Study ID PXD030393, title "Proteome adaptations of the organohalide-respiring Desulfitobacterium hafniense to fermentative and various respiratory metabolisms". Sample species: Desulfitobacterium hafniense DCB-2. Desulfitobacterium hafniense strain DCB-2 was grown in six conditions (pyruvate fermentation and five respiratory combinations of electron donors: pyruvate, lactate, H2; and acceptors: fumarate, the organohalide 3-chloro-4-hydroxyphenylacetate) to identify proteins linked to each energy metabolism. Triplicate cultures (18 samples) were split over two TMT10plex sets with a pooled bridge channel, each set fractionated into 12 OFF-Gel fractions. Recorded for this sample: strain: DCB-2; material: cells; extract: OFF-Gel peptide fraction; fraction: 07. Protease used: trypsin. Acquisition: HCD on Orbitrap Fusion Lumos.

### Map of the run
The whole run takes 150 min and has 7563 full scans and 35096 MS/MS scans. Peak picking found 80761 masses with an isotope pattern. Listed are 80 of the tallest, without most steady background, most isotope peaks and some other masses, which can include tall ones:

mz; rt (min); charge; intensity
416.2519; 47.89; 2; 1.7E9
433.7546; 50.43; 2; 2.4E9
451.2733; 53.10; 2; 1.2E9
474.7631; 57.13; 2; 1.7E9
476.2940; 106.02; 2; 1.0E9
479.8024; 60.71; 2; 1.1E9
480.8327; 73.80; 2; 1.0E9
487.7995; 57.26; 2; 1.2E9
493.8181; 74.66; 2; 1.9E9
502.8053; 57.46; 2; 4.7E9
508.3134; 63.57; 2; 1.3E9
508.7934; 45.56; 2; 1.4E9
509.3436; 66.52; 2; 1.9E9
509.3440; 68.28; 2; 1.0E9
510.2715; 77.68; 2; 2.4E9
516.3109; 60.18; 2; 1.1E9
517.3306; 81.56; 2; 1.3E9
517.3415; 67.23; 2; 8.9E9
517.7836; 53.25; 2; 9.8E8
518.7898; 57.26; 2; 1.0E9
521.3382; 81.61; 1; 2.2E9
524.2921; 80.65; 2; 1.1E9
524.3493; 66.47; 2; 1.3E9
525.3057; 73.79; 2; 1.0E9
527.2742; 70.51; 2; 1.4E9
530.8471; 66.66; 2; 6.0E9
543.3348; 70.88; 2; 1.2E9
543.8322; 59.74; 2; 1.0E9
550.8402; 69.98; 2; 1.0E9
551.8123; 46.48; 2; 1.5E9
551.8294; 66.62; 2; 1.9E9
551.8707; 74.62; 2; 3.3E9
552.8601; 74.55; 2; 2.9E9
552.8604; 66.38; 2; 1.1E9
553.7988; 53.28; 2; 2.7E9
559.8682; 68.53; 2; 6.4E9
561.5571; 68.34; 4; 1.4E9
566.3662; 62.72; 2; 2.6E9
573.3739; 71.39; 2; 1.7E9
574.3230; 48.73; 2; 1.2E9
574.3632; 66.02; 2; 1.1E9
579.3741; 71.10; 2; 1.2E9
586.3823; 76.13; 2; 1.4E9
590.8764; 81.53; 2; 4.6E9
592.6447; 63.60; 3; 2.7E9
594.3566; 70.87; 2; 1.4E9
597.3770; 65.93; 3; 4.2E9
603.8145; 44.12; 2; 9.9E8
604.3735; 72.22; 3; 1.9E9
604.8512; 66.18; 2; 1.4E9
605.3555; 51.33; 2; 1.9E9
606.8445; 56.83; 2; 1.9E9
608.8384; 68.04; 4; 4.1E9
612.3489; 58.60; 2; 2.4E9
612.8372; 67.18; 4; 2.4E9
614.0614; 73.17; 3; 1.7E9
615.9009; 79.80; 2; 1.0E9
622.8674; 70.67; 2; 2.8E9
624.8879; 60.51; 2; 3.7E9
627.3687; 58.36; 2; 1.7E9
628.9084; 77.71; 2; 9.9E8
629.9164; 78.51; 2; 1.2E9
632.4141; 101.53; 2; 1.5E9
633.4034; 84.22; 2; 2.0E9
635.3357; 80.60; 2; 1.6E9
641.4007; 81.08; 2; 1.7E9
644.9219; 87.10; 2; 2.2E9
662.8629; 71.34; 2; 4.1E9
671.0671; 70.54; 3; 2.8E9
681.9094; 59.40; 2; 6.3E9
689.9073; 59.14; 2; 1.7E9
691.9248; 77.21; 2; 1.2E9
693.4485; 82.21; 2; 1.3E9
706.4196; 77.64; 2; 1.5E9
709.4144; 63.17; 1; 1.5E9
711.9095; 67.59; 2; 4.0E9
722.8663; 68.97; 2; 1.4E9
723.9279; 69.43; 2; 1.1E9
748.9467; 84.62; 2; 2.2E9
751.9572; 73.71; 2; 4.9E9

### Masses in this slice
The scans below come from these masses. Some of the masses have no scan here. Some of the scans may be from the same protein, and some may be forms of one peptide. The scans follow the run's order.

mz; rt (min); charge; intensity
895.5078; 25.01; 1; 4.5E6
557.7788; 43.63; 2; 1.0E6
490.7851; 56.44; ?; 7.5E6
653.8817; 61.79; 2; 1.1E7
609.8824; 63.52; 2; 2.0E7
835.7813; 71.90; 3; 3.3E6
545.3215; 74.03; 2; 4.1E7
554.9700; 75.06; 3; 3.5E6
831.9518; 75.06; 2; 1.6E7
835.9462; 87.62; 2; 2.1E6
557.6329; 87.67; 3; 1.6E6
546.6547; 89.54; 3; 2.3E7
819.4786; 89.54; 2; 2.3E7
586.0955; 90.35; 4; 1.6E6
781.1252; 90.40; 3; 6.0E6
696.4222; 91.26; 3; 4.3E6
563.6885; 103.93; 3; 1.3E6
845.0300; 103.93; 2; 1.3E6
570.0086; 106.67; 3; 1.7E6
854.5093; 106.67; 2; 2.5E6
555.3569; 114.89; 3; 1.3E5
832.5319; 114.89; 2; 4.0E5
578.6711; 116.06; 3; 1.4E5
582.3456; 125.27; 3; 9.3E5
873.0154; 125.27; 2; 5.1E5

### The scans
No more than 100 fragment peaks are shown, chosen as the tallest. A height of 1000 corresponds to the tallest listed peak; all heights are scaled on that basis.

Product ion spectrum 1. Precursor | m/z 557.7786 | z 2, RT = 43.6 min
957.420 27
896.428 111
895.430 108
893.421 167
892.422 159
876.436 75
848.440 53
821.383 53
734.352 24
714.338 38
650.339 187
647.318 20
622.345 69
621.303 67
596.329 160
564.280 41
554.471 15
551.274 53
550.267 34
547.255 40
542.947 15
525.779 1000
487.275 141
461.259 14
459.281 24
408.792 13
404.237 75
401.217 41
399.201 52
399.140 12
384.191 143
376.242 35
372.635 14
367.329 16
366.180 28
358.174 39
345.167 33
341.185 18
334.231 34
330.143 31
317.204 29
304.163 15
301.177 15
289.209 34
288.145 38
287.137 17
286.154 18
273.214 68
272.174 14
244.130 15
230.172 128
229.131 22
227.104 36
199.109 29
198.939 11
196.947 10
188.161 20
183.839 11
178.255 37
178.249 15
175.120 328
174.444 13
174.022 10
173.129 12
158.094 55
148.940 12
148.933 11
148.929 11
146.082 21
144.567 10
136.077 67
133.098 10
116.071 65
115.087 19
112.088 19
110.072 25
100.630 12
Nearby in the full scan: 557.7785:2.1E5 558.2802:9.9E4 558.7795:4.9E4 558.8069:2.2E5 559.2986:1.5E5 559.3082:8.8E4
Peptide candidates:
1. (tmt)-SSM(ox)YPER 0.99
Fragment ions: immonium R-NH3 112.088 | immonium Y 136.077 | y1-NH3 158.094 | y1 175.120 | tag ion 230.172 | y2-H2O 286.154 | y2-NH3 287.137 | a1 289.209 | y2 304.163 | b1 317.204 | a2 376.242 | y3-NH3 384.191 | y3 401.217 | b2 404.237 | b3-CH4SO 487.275 | precursor-CH4SO^2+ 525.779 | y4-NH3 547.255 | b3 551.274 | y4 564.280 | y5-CH4SO 647.318 | b4-CH4SO 650.339 | b4 714.338 | y6-CH4SO 734.352 | b6-CH4SO 876.436

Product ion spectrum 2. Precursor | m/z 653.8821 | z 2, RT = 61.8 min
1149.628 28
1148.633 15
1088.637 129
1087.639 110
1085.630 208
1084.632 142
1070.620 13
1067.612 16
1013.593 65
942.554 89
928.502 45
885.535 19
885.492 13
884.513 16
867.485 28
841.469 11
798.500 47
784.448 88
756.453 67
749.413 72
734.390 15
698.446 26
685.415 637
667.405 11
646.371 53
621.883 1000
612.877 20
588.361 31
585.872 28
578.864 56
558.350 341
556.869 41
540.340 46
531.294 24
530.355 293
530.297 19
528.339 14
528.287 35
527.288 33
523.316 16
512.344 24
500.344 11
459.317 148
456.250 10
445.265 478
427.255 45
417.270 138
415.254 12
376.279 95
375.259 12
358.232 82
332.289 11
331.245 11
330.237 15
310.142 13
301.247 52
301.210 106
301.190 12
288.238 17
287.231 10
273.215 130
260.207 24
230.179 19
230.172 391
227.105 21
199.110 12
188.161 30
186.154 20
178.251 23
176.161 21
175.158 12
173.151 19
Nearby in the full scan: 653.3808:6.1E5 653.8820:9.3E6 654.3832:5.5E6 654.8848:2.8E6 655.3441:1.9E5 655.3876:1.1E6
Peptide candidates:
1. (tmt)-AGSIPEM(ox)K(tmt) 0.99
Fragment ions: tag ion 230.172 | a1 273.215 | b1 301.210 | a2 330.237 | b2 358.232 | y1 376.279 | a3 417.270 | b3-H2O 427.255 | b3 445.265 | y2-CH4SO 459.317 | y2 523.316 | a4 530.355 | b4-H2O 540.340 | b4 558.350 | y3-CH4SO 588.361 | precursor-CH4SO^2+ 621.883 | y4-CH4SO 685.415 | y4 749.413 | a6 756.453 | b6 784.448 | y5-CH4SO 798.500 | b7-CH4SO 867.485 | y6-CH4SO 885.535 | y7-CH4SO 942.554

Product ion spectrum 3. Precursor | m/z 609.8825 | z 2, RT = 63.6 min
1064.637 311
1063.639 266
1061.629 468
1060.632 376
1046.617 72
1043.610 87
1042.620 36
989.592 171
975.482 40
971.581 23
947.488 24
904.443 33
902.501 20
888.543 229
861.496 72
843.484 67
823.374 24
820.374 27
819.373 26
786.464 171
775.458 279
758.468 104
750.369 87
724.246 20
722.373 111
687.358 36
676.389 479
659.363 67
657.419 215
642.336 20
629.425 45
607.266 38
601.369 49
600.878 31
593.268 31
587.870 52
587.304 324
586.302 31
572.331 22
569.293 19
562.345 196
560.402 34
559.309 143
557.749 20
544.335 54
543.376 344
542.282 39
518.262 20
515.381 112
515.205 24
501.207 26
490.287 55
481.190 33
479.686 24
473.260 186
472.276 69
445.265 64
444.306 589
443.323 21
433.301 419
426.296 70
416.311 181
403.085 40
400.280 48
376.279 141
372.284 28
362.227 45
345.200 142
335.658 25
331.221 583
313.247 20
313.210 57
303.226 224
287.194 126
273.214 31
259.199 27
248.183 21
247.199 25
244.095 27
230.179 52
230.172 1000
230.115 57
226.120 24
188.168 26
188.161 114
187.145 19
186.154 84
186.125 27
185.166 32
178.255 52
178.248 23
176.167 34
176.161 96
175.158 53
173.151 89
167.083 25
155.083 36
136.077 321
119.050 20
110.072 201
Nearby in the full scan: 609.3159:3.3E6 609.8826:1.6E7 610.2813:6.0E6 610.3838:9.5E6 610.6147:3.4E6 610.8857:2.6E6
Peptide candidates:
1. (tmt)-TLVNEGK(tmt) 0.99
Fragment ions: tag ion 230.172 | a1 303.226 | b1 331.221 | y1 376.279 | a2 416.311 | b2-H2O 426.296 | y2 433.301 | b2 444.306 | a3 515.381 | b3 543.376 | y3-H2O 544.335 | y3 562.345 | precursor-H2O^2+ 600.878 | precursor-NH3^2+ 601.369 | a4 629.425 | b4 657.419 | y4-NH3 659.363 | y4 676.389 | a5 758.468 | y5 775.458 | b5 786.464 | b6 843.484 | y6 888.543

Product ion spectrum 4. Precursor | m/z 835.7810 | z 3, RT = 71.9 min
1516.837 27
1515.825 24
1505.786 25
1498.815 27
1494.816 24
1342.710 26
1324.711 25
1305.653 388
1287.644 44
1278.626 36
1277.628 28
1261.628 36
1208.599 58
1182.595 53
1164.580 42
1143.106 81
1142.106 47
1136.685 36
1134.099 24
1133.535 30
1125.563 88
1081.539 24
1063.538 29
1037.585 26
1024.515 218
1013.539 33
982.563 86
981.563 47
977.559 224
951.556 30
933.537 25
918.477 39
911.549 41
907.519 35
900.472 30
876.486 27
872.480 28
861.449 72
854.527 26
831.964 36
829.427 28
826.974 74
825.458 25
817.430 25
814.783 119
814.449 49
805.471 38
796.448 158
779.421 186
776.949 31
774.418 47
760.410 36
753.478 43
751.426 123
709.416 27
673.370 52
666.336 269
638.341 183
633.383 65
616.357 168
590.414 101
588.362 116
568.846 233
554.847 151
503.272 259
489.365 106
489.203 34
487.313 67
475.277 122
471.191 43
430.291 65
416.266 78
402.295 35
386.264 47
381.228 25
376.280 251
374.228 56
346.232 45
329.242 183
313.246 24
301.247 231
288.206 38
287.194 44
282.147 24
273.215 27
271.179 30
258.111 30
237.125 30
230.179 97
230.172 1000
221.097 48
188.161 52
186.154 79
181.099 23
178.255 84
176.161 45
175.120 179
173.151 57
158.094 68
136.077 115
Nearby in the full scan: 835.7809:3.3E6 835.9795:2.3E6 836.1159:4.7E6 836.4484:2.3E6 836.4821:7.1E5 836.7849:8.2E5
Peptide candidates:
1. (tmt)-GSEYLK(tmt)PM(ox)TYSTQEQLR 0.99
Fragment ions: immonium Y 136.077 | y1-NH3 158.094 | y1 175.120 | tag ion 230.172 | y2-NH3 271.179 | b1 287.194 | y2 288.206 | a2 346.232 | b2 374.228 | y3 416.266 | a3 475.277 | b3 503.272 | b6^2+ 568.846 | a4 638.341 | b4 666.336 | y5 673.370 | a5 751.426 | y6 774.418 | b5 779.421 | precursor-CH4SO^3+ 814.449 | precursor-CH4SO^3+ 13C 814.783 | y7 861.449 | y8 1024.515 | y9 1125.563 | b6 1136.685 | y10-CH4SO 1208.599 | y11-CH4SO 1305.653

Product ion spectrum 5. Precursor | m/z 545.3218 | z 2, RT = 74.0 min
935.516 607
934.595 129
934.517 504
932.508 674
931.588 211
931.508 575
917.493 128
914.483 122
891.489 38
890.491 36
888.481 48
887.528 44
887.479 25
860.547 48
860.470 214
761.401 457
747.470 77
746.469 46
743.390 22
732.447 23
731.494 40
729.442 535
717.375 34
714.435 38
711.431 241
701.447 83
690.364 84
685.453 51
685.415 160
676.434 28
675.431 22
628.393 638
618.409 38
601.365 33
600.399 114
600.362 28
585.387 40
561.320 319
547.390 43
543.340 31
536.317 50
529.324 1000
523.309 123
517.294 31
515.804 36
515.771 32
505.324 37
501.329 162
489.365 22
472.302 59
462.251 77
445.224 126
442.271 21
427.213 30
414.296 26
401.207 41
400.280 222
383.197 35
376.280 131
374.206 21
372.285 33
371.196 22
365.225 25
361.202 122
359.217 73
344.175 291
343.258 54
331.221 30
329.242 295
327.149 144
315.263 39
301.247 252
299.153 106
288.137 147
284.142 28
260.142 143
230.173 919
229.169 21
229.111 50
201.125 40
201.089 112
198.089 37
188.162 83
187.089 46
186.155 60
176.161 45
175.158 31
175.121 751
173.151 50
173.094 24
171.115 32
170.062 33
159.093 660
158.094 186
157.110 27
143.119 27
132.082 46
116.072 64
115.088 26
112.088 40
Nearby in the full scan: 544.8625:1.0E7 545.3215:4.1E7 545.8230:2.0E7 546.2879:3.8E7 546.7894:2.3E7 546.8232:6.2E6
Peptide candidates:
1. (tmt)-VAEVTWR 0.99
Fragment ions: immonium R-NH3 112.088 | y1-H2O 157.110 | y1-NH3 158.094 | immonium W 159.093 | internal-AE-CO 173.094 | y1 175.121 | internal-AE 201.089 | internal-VT 201.125 | tag ion 230.173 | internal-TW-CO 260.142 | internal-TW 288.137 | a1 301.247 | b1 329.242 | y2-NH3 344.175 | y2 361.202 | a2 372.285 | b2 400.280 | internal-AEVT 401.207 | y3-NH3 445.224 | y3 462.251 | a3 501.329 | b3 529.324 | precursor-H2O^2+ 536.317 | y4 561.320 | a4 600.399 | b4 628.393 | y5 690.364 | a5 701.447 | b5-H2O 711.431 | b5 729.442 | y6-H2O 743.390 | y6 761.401

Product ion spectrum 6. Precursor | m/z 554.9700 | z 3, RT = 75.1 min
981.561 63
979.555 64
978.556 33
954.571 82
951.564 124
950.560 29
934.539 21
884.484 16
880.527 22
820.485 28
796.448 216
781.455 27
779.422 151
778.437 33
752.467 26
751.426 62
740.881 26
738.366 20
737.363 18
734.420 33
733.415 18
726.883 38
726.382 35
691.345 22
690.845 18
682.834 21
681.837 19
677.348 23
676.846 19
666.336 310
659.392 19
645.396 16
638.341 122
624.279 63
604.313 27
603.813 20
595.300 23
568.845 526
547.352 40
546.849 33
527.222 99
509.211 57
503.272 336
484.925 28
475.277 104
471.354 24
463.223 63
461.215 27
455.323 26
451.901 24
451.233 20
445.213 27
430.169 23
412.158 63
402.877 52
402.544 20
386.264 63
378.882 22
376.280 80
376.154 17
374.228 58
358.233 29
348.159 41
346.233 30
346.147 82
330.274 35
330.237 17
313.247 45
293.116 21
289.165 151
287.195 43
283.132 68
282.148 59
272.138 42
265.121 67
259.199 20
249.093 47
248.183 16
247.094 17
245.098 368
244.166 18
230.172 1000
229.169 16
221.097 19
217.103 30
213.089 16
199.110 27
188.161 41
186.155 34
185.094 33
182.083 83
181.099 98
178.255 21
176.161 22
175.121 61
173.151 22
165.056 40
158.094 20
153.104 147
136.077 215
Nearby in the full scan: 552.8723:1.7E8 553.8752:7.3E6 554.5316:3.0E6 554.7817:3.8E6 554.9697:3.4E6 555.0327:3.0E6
Against scan 4, the neutral mass is about 842.43 Da lighter. Shared peaks include that scan's b1, b2, b3, b4, b5 and b6^2+. Moved by the same mass: that scan's y8 to 182.083 (y1 here), y9 to 283.132 (y2 here).
Peptide candidates:
1. (tmt)-GSEYLK(tmt)PM(ox)TY 0.98
Fragment ions: immonium Y 136.077 | y1 182.083 | tag ion 230.172 | a1 259.199 | y2-H2O 265.121 | y2 283.132 | b1 287.195 | internal-PM(ox)T 346.147 | a2 346.233 | b2 374.228 | y3-H2O 412.158 | y3 430.169 | y4-CH4SO 463.223 | a3 475.277 | b3 503.272 | y4-H2O 509.211 | y4 527.222 | b6^2+ 568.845 | a4 638.341 | b4 666.336 | a5 751.426 | b5 779.422 | y5-CH4SO 820.485 | y5 884.484 | y6-H2O 979.555

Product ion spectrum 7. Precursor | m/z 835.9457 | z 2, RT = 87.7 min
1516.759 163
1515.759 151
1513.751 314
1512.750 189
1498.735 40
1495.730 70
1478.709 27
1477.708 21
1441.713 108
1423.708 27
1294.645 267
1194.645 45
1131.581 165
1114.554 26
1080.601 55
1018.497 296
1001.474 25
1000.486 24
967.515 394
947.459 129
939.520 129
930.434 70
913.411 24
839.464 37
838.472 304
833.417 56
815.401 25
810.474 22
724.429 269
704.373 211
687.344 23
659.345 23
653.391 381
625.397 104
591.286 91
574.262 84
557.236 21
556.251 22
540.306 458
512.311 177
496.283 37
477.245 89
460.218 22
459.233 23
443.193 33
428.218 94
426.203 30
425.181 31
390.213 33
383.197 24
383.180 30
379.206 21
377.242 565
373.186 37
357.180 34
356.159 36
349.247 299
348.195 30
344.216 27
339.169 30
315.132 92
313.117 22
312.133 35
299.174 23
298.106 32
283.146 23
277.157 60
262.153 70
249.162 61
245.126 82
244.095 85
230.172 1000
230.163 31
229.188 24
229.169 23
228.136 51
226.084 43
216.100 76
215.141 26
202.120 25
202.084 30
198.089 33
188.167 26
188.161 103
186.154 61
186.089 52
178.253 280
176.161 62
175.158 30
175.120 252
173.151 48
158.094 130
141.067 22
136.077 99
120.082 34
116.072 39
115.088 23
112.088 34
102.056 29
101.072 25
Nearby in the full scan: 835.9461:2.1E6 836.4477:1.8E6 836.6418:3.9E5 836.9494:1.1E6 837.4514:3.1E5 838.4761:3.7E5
Peptide candidates:
1. (tmt)-FYLANEINSQSR 0.99
Fragment ions: immonium Q 101.072 | immonium E 102.056 | immonium R-NH3 112.088 | immonium F 120.082 | immonium Y 136.077 | y1-NH3 158.094 | y1 175.120 | internal-AN 186.089 | internal-SQ-H2O 198.089 | internal-NS 202.084 | internal-SQ 216.100 | internal-NE-H2O 226.084 | internal-IN 228.136 | tag ion 230.172 | internal-NE 244.095 | y2-NH3 245.126 | internal-YL-CO 249.162 | y2 262.153 | internal-YL 277.157 | internal-LAN 299.174 | internal-ANE 315.132 | internal-NEI-H2O 339.169 | internal-YLA 348.195 | a1 349.247 | internal-NEI 357.180 | y3-NH3 373.186 | b1 377.242 | y3 390.213 | internal-LANE 428.218 | y4-H2O 459.233 | y4-NH3 460.218 | y4 477.245 | a2 512.311 | b2 540.306 | y5-NH3 574.262 | y5 591.286 | a3 625.397 | b3 653.391 | y6-NH3 687.344 | y6 704.373 | b4 724.429 | a5 810.474 | y7-H2O 815.401 | y7 833.417 | b5 838.472 | y8-NH3 930.434 | a6 939.520 | y8 947.459 | b6 967.515 | y9-H2O 1000.486 | y9-NH3 1001.474 | y9 1018.497 | b7 1080.601 | y10-NH3 1114.554 | y10 1131.581 | b8 1194.645 | y11 1294.645

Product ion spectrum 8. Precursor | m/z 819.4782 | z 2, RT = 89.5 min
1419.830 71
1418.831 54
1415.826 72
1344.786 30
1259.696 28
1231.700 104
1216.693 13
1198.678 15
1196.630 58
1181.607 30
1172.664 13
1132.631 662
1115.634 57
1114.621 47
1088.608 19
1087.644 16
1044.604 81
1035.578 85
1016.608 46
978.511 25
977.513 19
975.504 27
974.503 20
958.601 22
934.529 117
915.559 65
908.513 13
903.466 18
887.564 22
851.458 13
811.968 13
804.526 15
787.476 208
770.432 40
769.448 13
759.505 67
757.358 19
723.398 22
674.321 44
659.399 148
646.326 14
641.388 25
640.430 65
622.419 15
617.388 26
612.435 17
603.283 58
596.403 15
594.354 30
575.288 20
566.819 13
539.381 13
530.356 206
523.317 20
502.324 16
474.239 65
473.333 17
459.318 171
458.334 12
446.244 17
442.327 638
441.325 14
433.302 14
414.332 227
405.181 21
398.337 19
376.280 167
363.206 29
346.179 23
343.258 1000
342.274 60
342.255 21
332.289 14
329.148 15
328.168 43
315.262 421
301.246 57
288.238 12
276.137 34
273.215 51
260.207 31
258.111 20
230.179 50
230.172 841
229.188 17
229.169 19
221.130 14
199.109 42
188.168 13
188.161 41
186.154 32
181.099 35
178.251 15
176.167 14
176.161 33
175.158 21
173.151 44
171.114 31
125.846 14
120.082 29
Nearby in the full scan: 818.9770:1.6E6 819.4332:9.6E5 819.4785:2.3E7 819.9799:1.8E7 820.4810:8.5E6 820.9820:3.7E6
Peptide candidates:
1. (tmt)-LVPTFQEAM(ox)K(tmt) 0.99
Fragment ions: immonium F 120.082 | internal-PT-CO 171.114 | internal-PT-H2O 181.099 | internal-PT 199.109 | tag ion 230.172 | internal-QE 258.111 | internal-FQ 276.137 | a1 315.262 | internal-PTF-H2O 328.168 | internal-QEA 329.148 | b1 343.258 | internal-PTF 346.179 | y1 376.280 | internal-FQE 405.181 | a2 414.332 | b2 442.327 | y2-CH4SO 459.318 | internal-PTFQ 474.239 | y2 523.317 | y3-CH4SO 530.356 | b3 539.381 | y3 594.354 | internal-PTFQE 603.283 | a4 612.435 | b4-H2O 622.419 | b4 640.430 | y4-CH4SO 659.399 | internal-PTFQEA 674.321 | y4 723.398 | precursor-CH4SO^2+ 787.476 | y5 851.458 | a6 887.564 | b6 915.559 | y6-CH4SO 934.529 | a7 1016.608 | y7-CH4SO 1035.578 | b7 1044.604 | a8 1087.644 | b8 1115.634 | y8-CH4SO 1132.631 | y8 1196.630 | b9-CH4SO 1198.678 | y9-CH4SO 1231.700

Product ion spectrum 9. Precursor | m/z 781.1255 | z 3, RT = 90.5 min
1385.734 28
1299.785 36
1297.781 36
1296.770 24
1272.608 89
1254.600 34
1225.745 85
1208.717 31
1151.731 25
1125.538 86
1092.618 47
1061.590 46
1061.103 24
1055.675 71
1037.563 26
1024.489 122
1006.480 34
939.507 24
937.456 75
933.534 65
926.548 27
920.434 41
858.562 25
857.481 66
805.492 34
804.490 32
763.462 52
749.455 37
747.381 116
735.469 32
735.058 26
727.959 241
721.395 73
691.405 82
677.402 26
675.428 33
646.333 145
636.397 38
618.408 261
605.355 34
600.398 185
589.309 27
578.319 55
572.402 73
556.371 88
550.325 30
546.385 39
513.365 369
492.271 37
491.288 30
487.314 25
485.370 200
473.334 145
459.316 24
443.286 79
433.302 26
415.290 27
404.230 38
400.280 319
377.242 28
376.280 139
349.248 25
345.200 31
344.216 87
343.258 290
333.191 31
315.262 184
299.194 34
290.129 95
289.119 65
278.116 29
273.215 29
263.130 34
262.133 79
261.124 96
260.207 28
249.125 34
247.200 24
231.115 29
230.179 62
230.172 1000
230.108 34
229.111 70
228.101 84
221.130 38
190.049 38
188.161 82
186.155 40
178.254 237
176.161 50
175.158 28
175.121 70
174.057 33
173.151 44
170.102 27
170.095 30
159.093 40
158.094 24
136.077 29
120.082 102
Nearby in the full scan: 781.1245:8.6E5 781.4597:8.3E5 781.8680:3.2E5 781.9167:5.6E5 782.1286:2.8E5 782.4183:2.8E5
Peptide candidates:
1. (tmt)-FNSLIEQETGK(tmt)YPK(tmt) 0.90
Fragment ions: immonium F 120.082 | immonium Y 136.077 | tag ion 230.172 | a1 349.248 | y1 376.280 | b1 377.242 | y2 473.334 | b2 491.288 | a3 550.325 | b3 578.319 | y3 636.397 | b4 691.405 | b5 804.490 | b6 933.534 | b7 1061.590 | y6 1151.731

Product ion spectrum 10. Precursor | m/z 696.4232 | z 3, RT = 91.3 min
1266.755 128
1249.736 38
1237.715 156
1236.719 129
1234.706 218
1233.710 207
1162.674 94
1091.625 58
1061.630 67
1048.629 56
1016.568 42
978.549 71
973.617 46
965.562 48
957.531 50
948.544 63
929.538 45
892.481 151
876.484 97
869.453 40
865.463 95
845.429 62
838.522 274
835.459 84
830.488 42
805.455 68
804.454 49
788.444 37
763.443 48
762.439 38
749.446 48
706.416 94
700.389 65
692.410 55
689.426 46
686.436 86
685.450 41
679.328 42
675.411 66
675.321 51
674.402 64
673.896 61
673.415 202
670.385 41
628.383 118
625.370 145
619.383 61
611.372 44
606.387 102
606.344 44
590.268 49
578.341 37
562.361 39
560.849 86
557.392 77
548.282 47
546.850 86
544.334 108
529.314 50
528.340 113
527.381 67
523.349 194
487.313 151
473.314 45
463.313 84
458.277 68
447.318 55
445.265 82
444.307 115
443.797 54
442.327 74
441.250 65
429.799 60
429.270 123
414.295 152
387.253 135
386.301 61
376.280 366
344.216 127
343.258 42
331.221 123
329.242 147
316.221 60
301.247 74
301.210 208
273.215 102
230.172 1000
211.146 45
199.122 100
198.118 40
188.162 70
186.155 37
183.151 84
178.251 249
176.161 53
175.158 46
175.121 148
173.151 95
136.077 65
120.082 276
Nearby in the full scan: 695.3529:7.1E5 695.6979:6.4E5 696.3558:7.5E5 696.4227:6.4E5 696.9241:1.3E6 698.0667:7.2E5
Peptide candidates:
1. (tmt)-K(tmt)GELSFEPIVAPSVR 0.90
Fragment ions: immonium F 120.082 | y1 175.121 | tag ion 230.172 | b3^2+ 387.253 | y4-NH3 441.250 | b4^2+ 443.797 | y4 458.277 | b5^2+ 487.313 | y5 529.314 | b6^2+ 560.849 | b7^2+ 625.370 | y6 628.383 | b8^2+ 673.896 | b8^2+ 13C 674.402 | y8 838.522 | b5 973.617 | b7 1249.736

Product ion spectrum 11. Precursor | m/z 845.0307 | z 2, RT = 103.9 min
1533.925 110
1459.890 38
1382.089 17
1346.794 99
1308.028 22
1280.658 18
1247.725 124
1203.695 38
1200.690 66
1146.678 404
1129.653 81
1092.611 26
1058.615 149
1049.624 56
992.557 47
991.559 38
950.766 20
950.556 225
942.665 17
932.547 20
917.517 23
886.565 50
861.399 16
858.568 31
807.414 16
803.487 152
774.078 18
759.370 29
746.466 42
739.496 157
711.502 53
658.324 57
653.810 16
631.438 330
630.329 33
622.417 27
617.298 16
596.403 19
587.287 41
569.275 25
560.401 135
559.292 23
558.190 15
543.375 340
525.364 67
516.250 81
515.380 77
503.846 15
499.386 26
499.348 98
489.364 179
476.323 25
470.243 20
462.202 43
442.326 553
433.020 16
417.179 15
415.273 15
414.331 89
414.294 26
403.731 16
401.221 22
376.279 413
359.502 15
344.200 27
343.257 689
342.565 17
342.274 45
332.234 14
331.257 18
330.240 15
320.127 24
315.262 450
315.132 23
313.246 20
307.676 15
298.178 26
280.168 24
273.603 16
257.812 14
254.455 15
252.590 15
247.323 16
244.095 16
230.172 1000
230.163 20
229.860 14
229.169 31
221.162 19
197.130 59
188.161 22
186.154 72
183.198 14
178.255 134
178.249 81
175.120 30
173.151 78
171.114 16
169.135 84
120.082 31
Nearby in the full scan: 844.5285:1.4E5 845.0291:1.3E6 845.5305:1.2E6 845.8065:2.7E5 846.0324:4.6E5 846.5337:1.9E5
Peptide candidates:
1. (tmt)-IVTPVFGDAAIK(tmt) 0.99
Fragment ions: immonium F 120.082 | internal-PV-CO 169.135 | internal-PV 197.130 | tag ion 230.172 | internal-GDA 244.095 | internal-VTP-H2O 280.168 | internal-VTP 298.178 | internal-GDAA 315.132 | a1 315.262 | internal-FGD 320.127 | b1 343.257 | internal-PVF 344.200 | y1 376.279 | internal-PVFG 401.221 | a2 414.331 | b2 442.326 | y2 489.364 | a3 515.380 | internal-PVFGD 516.250 | b3-H2O 525.364 | b3 543.375 | y3 560.401 | internal-PVFGDA 587.287 | b4-H2O 622.417 | y4 631.438 | a5 711.502 | b5 739.496 | y5 746.466 | y6 803.487 | a6 858.568 | b6 886.565 | y7-H2O 932.547 | y7 950.556 | y8 1049.624 | b8 1058.615 | b9 1129.653 | y9 1146.678 | b10 1200.690 | y10 1247.725 | y11 1346.794

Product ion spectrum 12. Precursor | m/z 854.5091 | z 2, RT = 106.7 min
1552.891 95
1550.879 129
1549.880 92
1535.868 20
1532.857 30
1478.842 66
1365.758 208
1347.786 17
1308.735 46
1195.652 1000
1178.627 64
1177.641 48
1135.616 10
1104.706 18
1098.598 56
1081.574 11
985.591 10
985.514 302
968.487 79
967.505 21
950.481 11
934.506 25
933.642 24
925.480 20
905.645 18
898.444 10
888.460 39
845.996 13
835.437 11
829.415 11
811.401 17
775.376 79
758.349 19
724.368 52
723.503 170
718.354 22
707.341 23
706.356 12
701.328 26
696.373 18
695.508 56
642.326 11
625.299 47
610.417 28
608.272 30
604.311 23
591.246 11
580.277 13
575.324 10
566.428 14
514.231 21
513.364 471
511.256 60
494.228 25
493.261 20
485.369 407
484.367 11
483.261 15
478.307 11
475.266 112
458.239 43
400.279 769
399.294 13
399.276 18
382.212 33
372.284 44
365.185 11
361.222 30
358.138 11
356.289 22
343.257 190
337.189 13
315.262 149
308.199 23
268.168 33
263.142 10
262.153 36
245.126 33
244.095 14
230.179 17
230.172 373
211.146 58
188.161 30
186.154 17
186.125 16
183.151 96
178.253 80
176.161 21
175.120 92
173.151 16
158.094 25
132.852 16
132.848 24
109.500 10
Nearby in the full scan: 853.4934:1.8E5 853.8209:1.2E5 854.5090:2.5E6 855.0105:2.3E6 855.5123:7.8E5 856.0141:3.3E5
Peptide candidates:
1. (tmt)-LGIPLPLGNENVSR 0.99
Fragment ions: y1-NH3 158.094 | y1 175.120 | internal-IP-CO 183.151 | internal-IP 211.146 | tag ion 230.172 | internal-NE 244.095 | y2-NH3 245.126 | y2 262.153 | internal-GIP 268.168 | internal-PLP 308.199 | a1 315.262 | b1 343.257 | internal-NEN 358.138 | y3 361.222 | a2 372.284 | internal-PLGN 382.212 | b2 400.279 | y4-NH3 458.239 | y4 475.266 | internal-PLPLG 478.307 | a3 485.369 | y9^2+ 493.261 | internal-PLGNE 511.256 | b3 513.364 | y5 604.311 | b4 610.417 | internal-PLGNEN 625.299 | a5 695.508 | y6-NH3 701.328 | y6 718.354 | b5 723.503 | y7-NH3 758.349 | y7 775.376 | precursor-NH3^2+ 845.996 | y8 888.460 | a7 905.645 | b7 933.642 | y9-H2O 967.505 | y9-NH3 968.487 | y9 985.514 | y10-NH3 1081.574 | y10 1098.598 | b9 1104.706 | y11-H2O 1177.641 | y11-NH3 1178.627 | y11 1195.652 | y12 1308.735 | b11 1347.786 | y13 1365.758

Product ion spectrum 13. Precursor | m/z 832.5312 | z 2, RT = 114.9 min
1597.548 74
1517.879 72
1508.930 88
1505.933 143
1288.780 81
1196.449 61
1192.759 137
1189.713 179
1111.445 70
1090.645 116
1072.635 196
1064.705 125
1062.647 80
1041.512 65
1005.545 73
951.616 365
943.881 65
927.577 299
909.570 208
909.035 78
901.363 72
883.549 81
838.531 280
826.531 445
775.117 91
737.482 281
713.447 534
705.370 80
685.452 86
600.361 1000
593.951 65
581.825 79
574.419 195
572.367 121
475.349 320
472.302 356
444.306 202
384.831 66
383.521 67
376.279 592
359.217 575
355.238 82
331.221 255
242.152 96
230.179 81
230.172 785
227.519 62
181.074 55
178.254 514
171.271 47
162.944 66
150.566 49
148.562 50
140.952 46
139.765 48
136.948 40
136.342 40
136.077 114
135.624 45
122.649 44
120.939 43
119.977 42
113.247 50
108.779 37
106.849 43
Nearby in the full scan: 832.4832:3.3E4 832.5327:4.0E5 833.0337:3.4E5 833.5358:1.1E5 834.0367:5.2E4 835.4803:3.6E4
Peptide candidates:
1. (tmt)-ELQILTYVVK(tmt) 0.99
Fragment ions: immonium Y 136.077 | tag ion 230.172 | internal-LQ 242.152 | a1 331.221 | internal-LQI 355.238 | b1 359.217 | y1 376.279 | a2 444.306 | b2 472.302 | y2 475.349 | a3 572.367 | y3 574.419 | b3 600.361 | a4 685.452 | b4 713.447 | y4 737.482 | b5 826.531 | y5 838.531 | b6-H2O 909.570 | b6 927.577 | y6 951.616 | a7 1062.647 | y7 1064.705 | b7-H2O 1072.635 | b7 1090.645 | b8 1189.713 | y8 1192.759 | b9 1288.780

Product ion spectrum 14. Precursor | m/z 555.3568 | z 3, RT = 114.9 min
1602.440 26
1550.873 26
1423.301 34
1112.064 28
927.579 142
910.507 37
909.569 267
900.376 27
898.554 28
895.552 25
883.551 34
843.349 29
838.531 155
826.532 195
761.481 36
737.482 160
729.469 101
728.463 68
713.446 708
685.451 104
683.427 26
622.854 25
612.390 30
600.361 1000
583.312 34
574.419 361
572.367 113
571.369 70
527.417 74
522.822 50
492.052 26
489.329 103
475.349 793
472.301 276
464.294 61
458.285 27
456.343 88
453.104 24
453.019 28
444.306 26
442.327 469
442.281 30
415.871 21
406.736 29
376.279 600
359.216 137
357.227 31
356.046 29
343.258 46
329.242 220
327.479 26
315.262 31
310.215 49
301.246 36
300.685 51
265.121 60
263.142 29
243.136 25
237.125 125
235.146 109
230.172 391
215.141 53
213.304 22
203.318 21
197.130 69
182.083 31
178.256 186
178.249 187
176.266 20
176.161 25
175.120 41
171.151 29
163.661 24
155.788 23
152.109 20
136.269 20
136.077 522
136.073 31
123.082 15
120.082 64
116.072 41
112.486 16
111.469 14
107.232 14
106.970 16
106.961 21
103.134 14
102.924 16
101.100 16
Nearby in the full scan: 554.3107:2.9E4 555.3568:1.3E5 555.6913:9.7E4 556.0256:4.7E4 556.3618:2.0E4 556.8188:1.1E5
Same neutral mass as scan 13, at another charge and at about the same time. Recurring here: scan 13's b4, b5, b6, y1, y2, y3, y4 and y5.
Peptide candidates:
1. (tmt)-ELQILTYVVK(tmt) 0.99
Fragment ions: immonium Y 136.077 | internal-LT-H2O 197.130 | internal-LT 215.141 | tag ion 230.172 | internal-YV-CO 235.146 | internal-TY-CO 237.125 | internal-YV 263.142 | internal-TY 265.121 | b1 359.216 | y1 376.279 | a2 444.306 | b2 472.301 | y2 475.349 | a3 572.367 | y3 574.419 | b3 600.361 | a4 685.451 | b4 713.446 | y4 737.482 | b5 826.532 | y5 838.531 | b6-H2O 909.569 | b6 927.579

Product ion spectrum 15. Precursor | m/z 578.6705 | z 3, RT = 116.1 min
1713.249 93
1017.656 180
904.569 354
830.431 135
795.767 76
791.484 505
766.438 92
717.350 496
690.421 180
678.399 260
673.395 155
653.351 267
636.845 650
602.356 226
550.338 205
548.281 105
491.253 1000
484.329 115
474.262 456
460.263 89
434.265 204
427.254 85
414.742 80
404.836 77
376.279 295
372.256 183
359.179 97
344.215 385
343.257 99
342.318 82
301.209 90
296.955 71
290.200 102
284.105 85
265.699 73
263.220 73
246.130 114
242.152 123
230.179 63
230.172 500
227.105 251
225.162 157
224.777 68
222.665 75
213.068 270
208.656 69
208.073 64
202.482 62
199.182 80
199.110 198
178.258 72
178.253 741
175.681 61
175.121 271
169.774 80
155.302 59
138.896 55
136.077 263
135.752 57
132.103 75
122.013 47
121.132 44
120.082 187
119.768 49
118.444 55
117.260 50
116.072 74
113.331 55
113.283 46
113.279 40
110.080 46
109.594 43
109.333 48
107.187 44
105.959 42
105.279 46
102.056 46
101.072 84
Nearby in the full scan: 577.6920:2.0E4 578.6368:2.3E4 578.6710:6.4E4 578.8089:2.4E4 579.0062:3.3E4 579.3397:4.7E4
Peptide candidates:
1. (tmt)-GGM(ox)PEIILQYVLR 0.99
Fragment ions: immonium Q 101.072 | immonium E 102.056 | immonium Y 136.077 | y1 175.121 | tag ion 230.172 | b2 344.215 | b3-CH4SO 427.254 | b3 491.253 | y4 550.338 | b5-CH4SO 653.351 | y5 678.399 | b5 717.350 | b6-CH4SO 766.438 | y6 791.484 | b6 830.431 | y7 904.569 | y8 1017.656

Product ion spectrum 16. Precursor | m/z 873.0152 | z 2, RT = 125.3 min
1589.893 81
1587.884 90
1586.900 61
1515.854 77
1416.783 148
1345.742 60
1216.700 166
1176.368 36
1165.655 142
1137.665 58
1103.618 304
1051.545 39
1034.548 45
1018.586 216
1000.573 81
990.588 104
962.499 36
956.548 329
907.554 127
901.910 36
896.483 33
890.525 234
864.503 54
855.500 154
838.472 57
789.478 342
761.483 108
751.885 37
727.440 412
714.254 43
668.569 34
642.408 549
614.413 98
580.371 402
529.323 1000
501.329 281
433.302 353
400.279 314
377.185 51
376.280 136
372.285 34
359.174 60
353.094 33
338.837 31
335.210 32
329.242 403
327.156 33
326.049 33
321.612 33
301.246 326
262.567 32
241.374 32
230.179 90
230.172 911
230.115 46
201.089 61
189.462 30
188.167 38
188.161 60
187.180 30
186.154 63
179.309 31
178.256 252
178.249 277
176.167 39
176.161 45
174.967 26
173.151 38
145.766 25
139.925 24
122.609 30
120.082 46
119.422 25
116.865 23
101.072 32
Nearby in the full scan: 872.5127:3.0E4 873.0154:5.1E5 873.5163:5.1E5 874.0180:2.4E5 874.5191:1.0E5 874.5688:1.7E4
Peptide candidates:
1. (tmt)-VAEIFTQFFGK(tmt) 0.99
Fragment ions: immonium Q 101.072 | immonium F 120.082 | internal-AE 201.089 | internal-TQ 230.115 | tag ion 230.172 | a1 301.246 | b1 329.242 | internal-FTQ-H2O 359.174 | a2 372.285 | y1 376.280 | internal-FTQ 377.185 | b2 400.279 | y2 433.302 | a3 501.329 | b3 529.323 | y3 580.371 | a4 614.413 | b4 642.408 | y4 727.440 | a5 761.483 | b5 789.478 | y5-NH3 838.472 | y5 855.500 | precursor-NH3^2+ 864.503 | b6 890.525 | y6 956.548 | a7 990.588 | b7-H2O 1000.573 | b7 1018.586 | y7 1103.618 | a8 1137.665 | b8 1165.655 | y8 1216.700 | y9 1345.742 | y10 1416.783

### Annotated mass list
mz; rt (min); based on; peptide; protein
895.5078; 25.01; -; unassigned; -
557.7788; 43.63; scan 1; (tmt)-SSM(ox)YPER; DSY1630
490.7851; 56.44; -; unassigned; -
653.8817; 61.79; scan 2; (tmt)-AGSIPEM(ox)K(tmt); DSY1630
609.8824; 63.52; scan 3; (tmt)-TLVNEGK(tmt); rsmH
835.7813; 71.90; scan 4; (tmt)-GSEYLK(tmt)PM(ox)TYSTQEQLR; Binding-protein-dependent transport systems inner membrane component (B8FZY1)
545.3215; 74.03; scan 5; (tmt)-VAEVTWR; 4Fe-4S ferredoxin-type domain-containing protein (B8FYL0)
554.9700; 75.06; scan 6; (tmt)-GSEYLK(tmt)PM(ox)TY; Binding-protein-dependent transport systems inner membrane component (B8FZY1)
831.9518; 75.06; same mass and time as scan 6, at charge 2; (tmt)-GSEYLK(tmt)PM(ox)TY; Binding-protein-dependent transport systems inner membrane component (B8FZY1)
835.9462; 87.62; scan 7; (tmt)-FYLANEINSQSR; DSY1630
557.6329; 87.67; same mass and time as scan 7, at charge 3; (tmt)-FYLANEINSQSR; DSY1630
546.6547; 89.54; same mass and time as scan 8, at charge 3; (tmt)-LVPTFQEAM(ox)K(tmt); 4Fe-4S ferredoxin-type domain-containing protein (B8FYL0)
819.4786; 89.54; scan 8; (tmt)-LVPTFQEAM(ox)K(tmt); 4Fe-4S ferredoxin-type domain-containing protein (B8FYL0)
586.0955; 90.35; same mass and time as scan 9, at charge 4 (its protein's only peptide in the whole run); (tmt)-FNSLIEQETGK(tmt)YPK(tmt); 4Fe-4S ferredoxin iron-sulfur binding domain protein (B8FP37) (rests on one peptide)
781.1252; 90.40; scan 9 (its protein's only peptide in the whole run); (tmt)-FNSLIEQETGK(tmt)YPK(tmt); 4Fe-4S ferredoxin iron-sulfur binding domain protein (B8FP37) (rests on one peptide)
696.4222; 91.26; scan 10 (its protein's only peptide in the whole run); (tmt)-K(tmt)GELSFEPIVAPSVR; YviE (B8FTV8) (rests on one peptide)
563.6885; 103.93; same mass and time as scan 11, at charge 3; (tmt)-IVTPVFGDAAIK(tmt); NMT1/THI5 like domain protein (B8FWQ8)
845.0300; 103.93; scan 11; (tmt)-IVTPVFGDAAIK(tmt); NMT1/THI5 like domain protein (B8FWQ8)
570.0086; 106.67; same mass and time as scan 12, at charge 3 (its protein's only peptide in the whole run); (tmt)-LGIPLPLGNENVSR; Uncharacterized protein (B8FZ57) (rests on one peptide)
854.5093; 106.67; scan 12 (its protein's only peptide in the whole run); (tmt)-LGIPLPLGNENVSR; Uncharacterized protein (B8FZ57) (rests on one peptide)
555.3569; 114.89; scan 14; (tmt)-ELQILTYVVK(tmt); Stage 0 sporulation protein A homolog (B8FX94)
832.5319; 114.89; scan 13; (tmt)-ELQILTYVVK(tmt); Stage 0 sporulation protein A homolog (B8FX94)
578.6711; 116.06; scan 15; (tmt)-GGM(ox)PEIILQYVLR; NMT1/THI5 like domain protein (B8FWQ8)
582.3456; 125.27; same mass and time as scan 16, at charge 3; (tmt)-VAEIFTQFFGK(tmt); 4Fe-4S ferredoxin-type domain-containing protein (B8FYL0)
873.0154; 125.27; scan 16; (tmt)-VAEIFTQFFGK(tmt); 4Fe-4S ferredoxin-type domain-containing protein (B8FYL0)

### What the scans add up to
- Scans 1, 2 and 7: 3 peptides of UPF0182 protein DSY1630 (DSY1630, Q24X23). These scans cover residues 531-542, 591-597 and 820-827 of its 960 residues.
- Scans 4 and 6: 2 peptides of Binding-protein-dependent transport systems inner membrane component (Dhaf_3019, B8FZY1). These scans cover residues 81-97 of its 347 residues.
- Scans 5, 8 and 16: 3 peptides of 4Fe-4S ferredoxin-type domain-containing protein (Dhaf_2910, B8FYL0). These scans cover residues 161-171 and 240-256 of its 400 residues.
- Scans 11 and 15: 2 peptides of NMT1/THI5 like domain protein (Dhaf_4555, B8FWQ8). These scans cover residues 146-158 and 323-334 of its 337 residues.